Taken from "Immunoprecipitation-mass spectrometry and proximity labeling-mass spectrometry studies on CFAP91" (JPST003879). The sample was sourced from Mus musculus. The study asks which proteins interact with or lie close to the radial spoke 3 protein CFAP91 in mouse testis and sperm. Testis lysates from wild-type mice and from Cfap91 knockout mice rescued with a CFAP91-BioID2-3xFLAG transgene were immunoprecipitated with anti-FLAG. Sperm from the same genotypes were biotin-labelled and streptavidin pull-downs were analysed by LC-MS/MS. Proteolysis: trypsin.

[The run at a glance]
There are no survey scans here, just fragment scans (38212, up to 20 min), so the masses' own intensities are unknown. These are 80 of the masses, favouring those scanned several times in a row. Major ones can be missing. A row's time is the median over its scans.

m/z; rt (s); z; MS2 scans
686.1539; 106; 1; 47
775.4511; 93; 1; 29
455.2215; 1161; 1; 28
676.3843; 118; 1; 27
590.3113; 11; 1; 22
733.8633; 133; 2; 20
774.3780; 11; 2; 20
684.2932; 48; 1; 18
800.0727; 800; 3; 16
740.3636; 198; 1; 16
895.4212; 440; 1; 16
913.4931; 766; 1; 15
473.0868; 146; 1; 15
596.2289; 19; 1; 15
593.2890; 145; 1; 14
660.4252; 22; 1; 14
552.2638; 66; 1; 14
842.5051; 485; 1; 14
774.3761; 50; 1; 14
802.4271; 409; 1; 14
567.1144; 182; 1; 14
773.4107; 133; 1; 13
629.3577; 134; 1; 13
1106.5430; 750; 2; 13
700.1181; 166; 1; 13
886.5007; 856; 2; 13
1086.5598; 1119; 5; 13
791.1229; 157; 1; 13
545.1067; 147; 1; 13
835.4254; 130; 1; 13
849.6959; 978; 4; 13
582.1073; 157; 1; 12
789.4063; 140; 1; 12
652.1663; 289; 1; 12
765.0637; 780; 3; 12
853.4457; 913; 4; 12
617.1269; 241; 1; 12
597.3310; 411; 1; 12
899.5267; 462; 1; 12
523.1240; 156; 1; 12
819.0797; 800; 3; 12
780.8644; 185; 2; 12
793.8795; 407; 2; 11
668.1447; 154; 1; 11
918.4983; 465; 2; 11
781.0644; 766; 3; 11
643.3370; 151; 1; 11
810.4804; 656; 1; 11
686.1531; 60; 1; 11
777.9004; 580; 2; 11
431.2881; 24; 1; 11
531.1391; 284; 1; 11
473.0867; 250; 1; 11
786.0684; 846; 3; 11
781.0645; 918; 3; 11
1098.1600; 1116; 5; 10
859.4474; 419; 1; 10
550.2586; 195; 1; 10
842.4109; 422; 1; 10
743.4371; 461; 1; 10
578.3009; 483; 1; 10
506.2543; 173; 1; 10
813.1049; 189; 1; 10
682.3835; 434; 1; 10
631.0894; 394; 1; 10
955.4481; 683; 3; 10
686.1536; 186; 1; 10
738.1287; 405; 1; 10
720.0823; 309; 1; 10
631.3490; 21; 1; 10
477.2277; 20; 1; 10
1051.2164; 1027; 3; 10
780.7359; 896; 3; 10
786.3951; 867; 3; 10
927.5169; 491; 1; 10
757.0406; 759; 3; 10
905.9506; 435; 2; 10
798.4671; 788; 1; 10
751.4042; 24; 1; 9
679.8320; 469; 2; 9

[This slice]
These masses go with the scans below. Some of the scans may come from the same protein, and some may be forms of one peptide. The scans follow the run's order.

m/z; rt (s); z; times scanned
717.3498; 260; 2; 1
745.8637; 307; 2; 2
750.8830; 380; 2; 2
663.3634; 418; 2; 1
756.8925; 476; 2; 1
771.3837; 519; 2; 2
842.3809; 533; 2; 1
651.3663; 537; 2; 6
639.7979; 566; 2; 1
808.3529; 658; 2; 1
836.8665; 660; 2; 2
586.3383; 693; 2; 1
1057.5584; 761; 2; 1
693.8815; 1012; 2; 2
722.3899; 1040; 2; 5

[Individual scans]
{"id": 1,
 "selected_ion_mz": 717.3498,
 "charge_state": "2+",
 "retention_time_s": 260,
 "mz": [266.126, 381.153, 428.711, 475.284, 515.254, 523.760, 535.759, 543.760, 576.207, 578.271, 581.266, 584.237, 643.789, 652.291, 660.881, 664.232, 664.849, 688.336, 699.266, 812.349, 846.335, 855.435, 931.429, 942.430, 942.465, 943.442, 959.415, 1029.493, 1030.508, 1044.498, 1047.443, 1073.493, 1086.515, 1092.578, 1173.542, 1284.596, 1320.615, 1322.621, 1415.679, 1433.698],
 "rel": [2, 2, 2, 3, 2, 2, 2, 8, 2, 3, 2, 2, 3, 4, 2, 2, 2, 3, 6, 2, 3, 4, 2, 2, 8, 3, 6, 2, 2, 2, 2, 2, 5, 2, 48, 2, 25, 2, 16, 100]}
Fragment ions: y4 (475.284), y7 (855.435), y8 (942.465), y9 (1029.493), y9^2+ (515.254), y10 (1086.515), y10^2+ (543.760), y11 (1173.542), y12 (1320.615), b9 (959.415), y11-18^2+ (578.271), y12-17^2+ (652.291), a9 (931.429), parent (1433.698), internal HQ (266.126), internal HQD (381.153)
Leading candidate: IFSGSSHQDLSQK
Conf.: 0.50
Also possible: LFSGSSHQDLSQK, probability 0.50
Protein: Ribose-phosphate pyrophosphokinase 1 (Prps1, Q9D7G0)

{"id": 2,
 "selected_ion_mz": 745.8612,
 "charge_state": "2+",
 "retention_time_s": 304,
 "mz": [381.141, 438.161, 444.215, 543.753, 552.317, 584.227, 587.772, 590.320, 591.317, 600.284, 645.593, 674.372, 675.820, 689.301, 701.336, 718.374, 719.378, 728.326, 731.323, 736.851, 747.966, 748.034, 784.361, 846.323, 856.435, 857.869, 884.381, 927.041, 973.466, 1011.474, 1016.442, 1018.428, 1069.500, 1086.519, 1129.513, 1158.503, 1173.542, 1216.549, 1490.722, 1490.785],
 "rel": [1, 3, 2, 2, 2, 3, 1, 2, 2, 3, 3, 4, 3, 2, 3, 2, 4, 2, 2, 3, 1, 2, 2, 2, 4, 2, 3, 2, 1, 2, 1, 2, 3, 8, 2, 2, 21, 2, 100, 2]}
Fragment ions: y5 (590.320), y6 (718.374), y10 (1086.519), y10^2+ (543.753), y11 (1173.542), b9 (1016.442), b10 (1129.513), b11 (1216.549), y6-17 (701.336), y9-18 (1011.474), y10-17 (1069.500), b8-17 (884.381), parent-18^2+ (736.851), parent (1490.722)
Leading candidate: [+57.0215]-IFSGSSHQDLSQK
Conf.: 0.35
Also possible: [+57.0215]-LFSGSSHQDLSQK, probability 0.35
Protein: Ribose-phosphate pyrophosphokinase 1 (Prps1, Q9D7G0), if the peptide is right

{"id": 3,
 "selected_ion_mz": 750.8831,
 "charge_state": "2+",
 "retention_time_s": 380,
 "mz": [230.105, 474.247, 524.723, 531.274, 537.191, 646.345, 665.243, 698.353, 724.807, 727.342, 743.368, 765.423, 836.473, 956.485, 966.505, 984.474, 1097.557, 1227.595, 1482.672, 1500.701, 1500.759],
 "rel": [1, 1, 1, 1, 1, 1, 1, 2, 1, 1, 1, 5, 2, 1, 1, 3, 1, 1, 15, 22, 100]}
Fragment ions: y5 (646.345), b8 (984.474), b9 (1097.557), a8 (956.485), parent (1500.759)
Leading candidate: RQEAELQELEQK
Conf.: 0.90
Protein: Testis-specific serine kinase substrate (Tsks, O54887)

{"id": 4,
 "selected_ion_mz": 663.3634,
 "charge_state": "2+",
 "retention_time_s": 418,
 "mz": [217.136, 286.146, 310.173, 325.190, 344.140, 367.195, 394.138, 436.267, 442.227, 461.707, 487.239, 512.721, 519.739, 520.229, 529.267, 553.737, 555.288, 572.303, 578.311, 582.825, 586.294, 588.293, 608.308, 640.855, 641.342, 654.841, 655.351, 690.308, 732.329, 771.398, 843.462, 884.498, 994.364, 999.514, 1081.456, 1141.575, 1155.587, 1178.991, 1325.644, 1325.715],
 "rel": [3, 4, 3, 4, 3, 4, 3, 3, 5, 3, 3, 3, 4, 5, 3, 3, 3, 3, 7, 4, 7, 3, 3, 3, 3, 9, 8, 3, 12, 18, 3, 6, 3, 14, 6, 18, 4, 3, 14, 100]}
Fragment ions: y4 (529.267), y5 (586.294), y7 (771.398), y8 (884.498), y9 (999.514), y11 (1155.587), y11^2+ (578.311), b4 (442.227), y2-17 (286.146), parent-17^2+ (654.841), parent (1325.715)
Leading candidate: [+57.0215]-LGVDIGKGPEQR
Conf.: 0.40
Protein: ADP/ATP translocase 4 (Slc25a31, Q3V132), if the peptide is right

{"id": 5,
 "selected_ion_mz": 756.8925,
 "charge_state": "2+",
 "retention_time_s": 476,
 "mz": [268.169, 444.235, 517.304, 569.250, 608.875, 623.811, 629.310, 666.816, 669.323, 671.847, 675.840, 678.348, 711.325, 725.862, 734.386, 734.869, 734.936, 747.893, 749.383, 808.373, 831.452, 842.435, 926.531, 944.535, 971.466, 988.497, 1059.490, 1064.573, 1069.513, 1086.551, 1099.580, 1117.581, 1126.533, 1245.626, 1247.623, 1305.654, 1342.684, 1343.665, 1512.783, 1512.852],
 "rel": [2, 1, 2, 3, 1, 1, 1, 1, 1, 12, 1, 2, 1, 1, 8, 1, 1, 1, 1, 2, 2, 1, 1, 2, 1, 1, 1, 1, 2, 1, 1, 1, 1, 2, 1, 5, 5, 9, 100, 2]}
Fragment ions: y4 (517.304), y7 (831.452), y8 (944.535), y11 (1245.626), y12 (1342.684), y12^2+ (671.847), b2 (268.169), b5 (569.250), y5-17 (629.310), y8-18 (926.531), y10-17 (1099.580), parent-18^2+ (747.893), parent (1512.783)
Leading candidate: [+57.0215]-LPEGDLGKEIEQK
Conf.: 0.40
Protein: Eukaryotic translation initiation factor 5A-1 (Eif5a, P63242), if the peptide is right

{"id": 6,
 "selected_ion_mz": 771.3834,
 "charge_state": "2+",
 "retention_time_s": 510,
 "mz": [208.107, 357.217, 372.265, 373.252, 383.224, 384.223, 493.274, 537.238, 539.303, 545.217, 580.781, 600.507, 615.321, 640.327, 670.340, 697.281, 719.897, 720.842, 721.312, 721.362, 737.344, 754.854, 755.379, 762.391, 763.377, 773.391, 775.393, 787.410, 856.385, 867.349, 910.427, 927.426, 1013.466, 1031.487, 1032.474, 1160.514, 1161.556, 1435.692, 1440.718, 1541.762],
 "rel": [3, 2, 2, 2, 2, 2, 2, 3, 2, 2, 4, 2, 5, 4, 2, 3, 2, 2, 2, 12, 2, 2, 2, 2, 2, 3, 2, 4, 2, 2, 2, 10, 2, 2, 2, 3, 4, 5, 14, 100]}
Fragment ions: y5 (615.321), y7 (787.410), y9 (1031.487), y13 (1440.718), b4 (383.224), b6 (640.327), b8 (856.385), b9 (927.426), y9-18 (1013.466), b5-18 (493.274), b7-18 (737.344), b9-17 (910.427), parent-18^2+ (762.391), parent (1541.762)
Leading candidate: TPALQEDTAPLEEK
Conf.: 0.90
Protein: DPY30 domain containing 2 (Dydc2, Q9D3X8)

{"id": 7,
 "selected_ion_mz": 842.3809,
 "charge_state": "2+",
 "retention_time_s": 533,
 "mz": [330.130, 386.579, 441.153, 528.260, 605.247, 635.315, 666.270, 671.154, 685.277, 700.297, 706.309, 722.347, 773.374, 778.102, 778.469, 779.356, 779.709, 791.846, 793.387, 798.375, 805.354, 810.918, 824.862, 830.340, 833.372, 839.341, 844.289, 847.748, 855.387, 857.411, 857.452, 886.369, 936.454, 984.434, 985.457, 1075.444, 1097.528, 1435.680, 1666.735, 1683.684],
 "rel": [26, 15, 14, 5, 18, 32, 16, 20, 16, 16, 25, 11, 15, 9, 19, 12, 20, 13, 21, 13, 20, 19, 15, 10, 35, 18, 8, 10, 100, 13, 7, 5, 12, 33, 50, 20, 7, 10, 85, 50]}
Fragment ions: y5 (635.315), y6 (798.375), y7 (855.387), y8 (984.434), y9 (1097.528), b6 (700.297), b8 (886.369), b4-17 (441.153), parent-18^2+ (833.372)
Leading candidate: QEAEELEGYC[+57.0215]SQLK
Conf.: 0.90
Protein: Testis-specific serine kinase substrate (Tsks, O54887)

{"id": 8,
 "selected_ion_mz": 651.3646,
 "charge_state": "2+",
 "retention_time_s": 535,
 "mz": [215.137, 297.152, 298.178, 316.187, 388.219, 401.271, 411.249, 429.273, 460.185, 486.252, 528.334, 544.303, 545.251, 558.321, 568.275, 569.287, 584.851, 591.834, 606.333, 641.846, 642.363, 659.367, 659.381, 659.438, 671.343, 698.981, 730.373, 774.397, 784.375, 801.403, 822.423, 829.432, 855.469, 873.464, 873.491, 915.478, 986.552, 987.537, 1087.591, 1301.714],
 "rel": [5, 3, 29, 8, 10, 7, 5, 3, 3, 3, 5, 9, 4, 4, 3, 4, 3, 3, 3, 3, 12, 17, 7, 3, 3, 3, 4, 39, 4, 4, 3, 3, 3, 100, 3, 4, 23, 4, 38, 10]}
Fragment ions: none made
Leading candidate: not identified

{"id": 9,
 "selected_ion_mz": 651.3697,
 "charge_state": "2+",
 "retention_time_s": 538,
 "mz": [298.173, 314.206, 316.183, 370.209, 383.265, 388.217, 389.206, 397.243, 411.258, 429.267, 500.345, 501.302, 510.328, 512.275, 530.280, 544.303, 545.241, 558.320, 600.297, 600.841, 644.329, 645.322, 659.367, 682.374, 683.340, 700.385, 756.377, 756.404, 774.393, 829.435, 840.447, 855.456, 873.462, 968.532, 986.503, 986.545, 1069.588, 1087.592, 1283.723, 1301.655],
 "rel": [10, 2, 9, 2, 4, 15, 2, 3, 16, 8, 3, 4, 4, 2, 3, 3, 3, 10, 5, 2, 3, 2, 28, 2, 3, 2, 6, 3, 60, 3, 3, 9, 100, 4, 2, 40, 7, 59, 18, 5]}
Fragment ions: y5 (501.302), y9 (873.462), y10 (986.545), y11 (1087.592), y11^2+ (544.303), b3 (316.183), b4 (429.267), b5 (558.320), y9-18 (855.456), y10-18 (968.532), y11-18 (1069.588), b3-18 (298.173), b4-18 (411.258), internal GKSP (370.209)
Leading candidate: LTTLEVSGKSPGL
Conf.: 0.30

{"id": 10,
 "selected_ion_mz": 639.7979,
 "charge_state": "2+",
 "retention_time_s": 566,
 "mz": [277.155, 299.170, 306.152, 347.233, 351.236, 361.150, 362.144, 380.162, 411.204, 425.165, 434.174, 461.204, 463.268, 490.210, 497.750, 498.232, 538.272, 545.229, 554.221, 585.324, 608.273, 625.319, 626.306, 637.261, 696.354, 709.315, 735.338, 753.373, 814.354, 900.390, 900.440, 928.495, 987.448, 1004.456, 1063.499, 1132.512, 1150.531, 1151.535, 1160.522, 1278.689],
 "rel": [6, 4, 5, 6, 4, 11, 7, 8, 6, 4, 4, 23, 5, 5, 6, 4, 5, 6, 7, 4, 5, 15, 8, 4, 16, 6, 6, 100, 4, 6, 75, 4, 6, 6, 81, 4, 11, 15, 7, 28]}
Fragment ions: y3 (347.233), y5 (625.319), y6 (696.354), y7 (753.373), y8 (900.440), y9 (1063.499), y10 (1150.531), b10 (1132.512), b3-18 (361.150), y10 13C (1151.535)
Leading candidate: [+57.0215]-ASYFGAYDTVK
Conf.: 0.85
Protein: ADP/ATP translocase 4 (Slc25a31, Q3V132)

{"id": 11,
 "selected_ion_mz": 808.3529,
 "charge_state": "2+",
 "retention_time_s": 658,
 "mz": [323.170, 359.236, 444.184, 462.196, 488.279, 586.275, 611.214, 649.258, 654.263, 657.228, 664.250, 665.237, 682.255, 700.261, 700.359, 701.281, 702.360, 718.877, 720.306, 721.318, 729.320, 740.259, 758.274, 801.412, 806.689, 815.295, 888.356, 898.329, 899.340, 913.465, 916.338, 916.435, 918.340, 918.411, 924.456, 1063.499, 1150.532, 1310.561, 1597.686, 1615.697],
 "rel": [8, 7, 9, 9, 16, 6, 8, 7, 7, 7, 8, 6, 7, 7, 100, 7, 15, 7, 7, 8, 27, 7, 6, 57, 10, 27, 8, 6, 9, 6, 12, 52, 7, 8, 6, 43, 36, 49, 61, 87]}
Fragment ions: y3 (359.236), y4 (488.279), y6 (700.359), y7 (801.412), y8 (916.435), y9 (1063.499), y10 (1150.532), y11 (1310.561), y12^2+ (729.320), b6 (700.261), b7 (815.295), b8 (916.338), y5-17 (586.275), y12-18^2+ (720.306), b6-18 (682.255), b8-18 (898.329), a8 (888.356), parent (1615.697)
Leading candidate: GTFC[+57.0215]SFDTPDEAIR
Conf.: 0.99
Protein: 4-aminobutyrate aminotransferase, mitochondrial (Abat, P61922)

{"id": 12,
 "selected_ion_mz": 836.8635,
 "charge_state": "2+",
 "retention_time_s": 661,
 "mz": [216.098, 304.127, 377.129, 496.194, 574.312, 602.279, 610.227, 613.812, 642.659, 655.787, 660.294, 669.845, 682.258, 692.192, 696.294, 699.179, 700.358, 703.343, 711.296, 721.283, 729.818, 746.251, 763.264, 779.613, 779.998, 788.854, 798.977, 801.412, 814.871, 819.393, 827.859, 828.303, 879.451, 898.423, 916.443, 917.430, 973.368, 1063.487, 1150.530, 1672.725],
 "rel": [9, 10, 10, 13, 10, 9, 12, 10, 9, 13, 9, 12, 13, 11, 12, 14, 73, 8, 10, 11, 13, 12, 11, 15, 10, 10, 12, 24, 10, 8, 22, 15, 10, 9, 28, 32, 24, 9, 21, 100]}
Against scan 11, the neutral mass is about 57.02 Da heavier. Shared peaks include that scan's y6, y7, y8, y9 and y10. Shifted by that mass: scan 11's b8 to 973.368.
Fragment ions: y6 (700.358), y7 (801.412), y8 (916.443), y9 (1063.487), y10 (1150.530), y11^2+ (655.787), b2 (216.098), b5 (610.227), b8 (973.368), y8-18 (898.423), parent-18^2+ (827.859), parent (1672.725)
Leading candidate: [+57.0215]-GTFC[+57.0215]SFDTPDEAIR
Conf.: 0.75
Protein: 4-aminobutyrate aminotransferase, mitochondrial (Abat, P61922), if the peptide is right

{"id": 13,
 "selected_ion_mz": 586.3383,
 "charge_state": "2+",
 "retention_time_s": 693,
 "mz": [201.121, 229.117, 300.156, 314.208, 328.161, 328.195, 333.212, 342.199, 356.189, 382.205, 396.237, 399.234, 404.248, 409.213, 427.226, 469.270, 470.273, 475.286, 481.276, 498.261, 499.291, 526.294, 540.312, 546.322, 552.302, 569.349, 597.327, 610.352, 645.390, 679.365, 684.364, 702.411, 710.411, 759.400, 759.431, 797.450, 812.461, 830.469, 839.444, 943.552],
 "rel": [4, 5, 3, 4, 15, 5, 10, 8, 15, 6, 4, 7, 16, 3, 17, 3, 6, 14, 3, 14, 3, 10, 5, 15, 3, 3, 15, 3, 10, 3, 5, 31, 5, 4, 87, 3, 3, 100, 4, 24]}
Fragment ions: y3 (333.212), y4 (404.248), y5 (475.286), y6 (546.322), y7 (645.390), y8 (702.411), y9 (759.431), y10 (830.469), y11 (943.552), b2 (229.117), b3 (342.199), y10-18 (812.461), a2 (201.121), a3 (314.208)
Leading candidate: DLLAGGVAAAVSK
Conf.: 0.99
Protein: ADP/ATP translocase 4 (Slc25a31, Q3V132)

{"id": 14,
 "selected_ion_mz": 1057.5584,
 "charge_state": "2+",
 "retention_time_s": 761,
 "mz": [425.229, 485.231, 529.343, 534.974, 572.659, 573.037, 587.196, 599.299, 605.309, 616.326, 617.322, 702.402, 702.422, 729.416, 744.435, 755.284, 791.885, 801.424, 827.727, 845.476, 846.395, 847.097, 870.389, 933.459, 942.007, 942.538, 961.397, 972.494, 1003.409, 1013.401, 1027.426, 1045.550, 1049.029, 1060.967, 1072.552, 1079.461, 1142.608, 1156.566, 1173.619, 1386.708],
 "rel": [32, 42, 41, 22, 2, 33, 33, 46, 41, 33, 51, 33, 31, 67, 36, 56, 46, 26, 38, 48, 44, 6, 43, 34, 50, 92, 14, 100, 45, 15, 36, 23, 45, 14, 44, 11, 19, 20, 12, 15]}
Fragment ions: y4 (529.343), y6 (744.435), y7 (845.476), y8 (942.538), y10 (1142.608), b6 (616.326), b7 (729.416), b9 (972.494), b5-18 (485.231), parent-17^2+ (1049.029)
Leading candidate: [+57.0215]-ASSSILINEAEPTTNIQIR
Conf.: 0.40
Protein: NSFL1 cofactor p47 (Nsfl1c, Q9CZ44), if the peptide is right

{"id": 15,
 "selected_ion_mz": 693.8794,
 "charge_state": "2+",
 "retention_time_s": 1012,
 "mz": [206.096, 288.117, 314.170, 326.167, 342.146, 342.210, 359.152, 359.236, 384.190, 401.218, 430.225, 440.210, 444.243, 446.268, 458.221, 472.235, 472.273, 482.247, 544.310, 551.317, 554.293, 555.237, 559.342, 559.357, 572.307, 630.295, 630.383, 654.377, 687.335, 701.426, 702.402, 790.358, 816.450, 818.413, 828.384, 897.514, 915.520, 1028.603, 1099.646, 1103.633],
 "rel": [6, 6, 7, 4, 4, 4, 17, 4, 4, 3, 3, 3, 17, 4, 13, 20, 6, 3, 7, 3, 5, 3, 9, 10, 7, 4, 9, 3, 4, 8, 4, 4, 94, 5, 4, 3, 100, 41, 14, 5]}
Fragment ions: y3 (359.236), y4 (446.268), y5 (559.357), y6 (630.383), y7 (701.426), y8 (816.450), y9 (915.520), y10 (1028.603), y11 (1099.646), b3 (288.117), b4 (359.152), b5 (472.235), y3-17 (342.210), y9-18 (897.514), a5 (444.243), internal EAI (314.170)
Leading candidate: TGEAIVDAALSALR
Conf.: 0.99
Protein: Protein disulfide-isomerase A6 (Pdia6, Q922R8)

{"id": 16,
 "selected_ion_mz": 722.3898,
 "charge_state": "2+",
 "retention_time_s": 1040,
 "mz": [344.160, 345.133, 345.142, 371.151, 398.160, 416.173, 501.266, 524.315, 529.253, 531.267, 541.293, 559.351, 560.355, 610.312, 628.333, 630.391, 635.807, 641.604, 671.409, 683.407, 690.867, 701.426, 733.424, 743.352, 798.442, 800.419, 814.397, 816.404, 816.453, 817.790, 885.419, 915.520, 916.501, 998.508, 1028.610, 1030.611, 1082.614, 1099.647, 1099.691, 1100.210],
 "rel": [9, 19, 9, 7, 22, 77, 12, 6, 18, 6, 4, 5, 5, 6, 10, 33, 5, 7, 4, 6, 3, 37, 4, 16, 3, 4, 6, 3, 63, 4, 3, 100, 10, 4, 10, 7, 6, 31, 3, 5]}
Relative to scan 15, this peptide measures about 57.02 Da heavier. Recurring here: scan 15's y5, y6, y7, y8, y9, y10 and y11. Shifted by that mass: that scan's b3 to 345.142, b4 to 416.173, b5 to 529.253.
Fragment ions: y5 (559.351), y6 (630.391), y7 (701.426), y8 (816.453), y9 (915.520), y10 (1028.610), y11 (1099.647), b3 (345.142), b4 (416.173), b5 (529.253), b6 (628.333), b7 (743.352), b8 (814.397), b9 (885.419), b10 (998.508), y7-18 (683.407), y8-18 (798.442), y11-17 (1082.614), b4-18 (398.160), b6-18 (610.312), a5 (501.266)
Leading candidate: [+57.0215]-TGEAIVDAALSALR
Conf.: 0.65
Also possible: TGE[+57.0215]AIVDAALSALR, probability 0.05
Protein: Protein disulfide-isomerase A6 (Pdia6, Q922R8), if the peptide is right

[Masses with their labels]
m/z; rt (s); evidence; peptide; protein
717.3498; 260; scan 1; IFSGSSHQDLSQK (I or L uncertain); Prps1
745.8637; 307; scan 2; [+57.0215]-IFSGSSHQDLSQK (only a guess); Prps1, if the peptide is right
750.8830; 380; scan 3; RQEAELQELEQK; Tsks
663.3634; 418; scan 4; [+57.0215]-LGVDIGKGPEQR (only a guess); Slc25a31, if the peptide is right
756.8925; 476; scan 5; [+57.0215]-LPEGDLGKEIEQK (only a guess); Eif5a, if the peptide is right
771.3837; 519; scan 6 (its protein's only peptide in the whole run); TPALQEDTAPLEEK; Dydc2 (rests on one peptide)
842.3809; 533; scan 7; QEAEELEGYC[+57.0215]SQLK; Tsks
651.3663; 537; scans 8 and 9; LTTLEVSGKSPGL (only a guess); -
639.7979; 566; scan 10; [+57.0215]-ASYFGAYDTVK; Slc25a31
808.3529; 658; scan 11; GTFC[+57.0215]SFDTPDEAIR; Abat
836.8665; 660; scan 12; [+57.0215]-GTFC[+57.0215]SFDTPDEAIR (uncertain); Abat, if the peptide is right
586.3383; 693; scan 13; DLLAGGVAAAVSK; Slc25a31
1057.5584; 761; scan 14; [+57.0215]-ASSSILINEAEPTTNIQIR (only a guess); Nsfl1c, if the peptide is right
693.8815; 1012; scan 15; TGEAIVDAALSALR; Pdia6
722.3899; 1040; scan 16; [+57.0215]-TGEAIVDAALSALR (uncertain); Pdia6, if the peptide is right

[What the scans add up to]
- Scans 3 and 7: 2 peptides of Testis-specific serine kinase substrate (Tsks, O54887). These scans cover residues 178-191 and 245-256 of its 585 residues.
- Scans 10 and 13: 2 peptides of ADP/ATP translocase 4 (Slc25a31, Q3V132). These scans cover residues 24-36 and 202-212 of its 320 residues. Scan 4 may belong here too.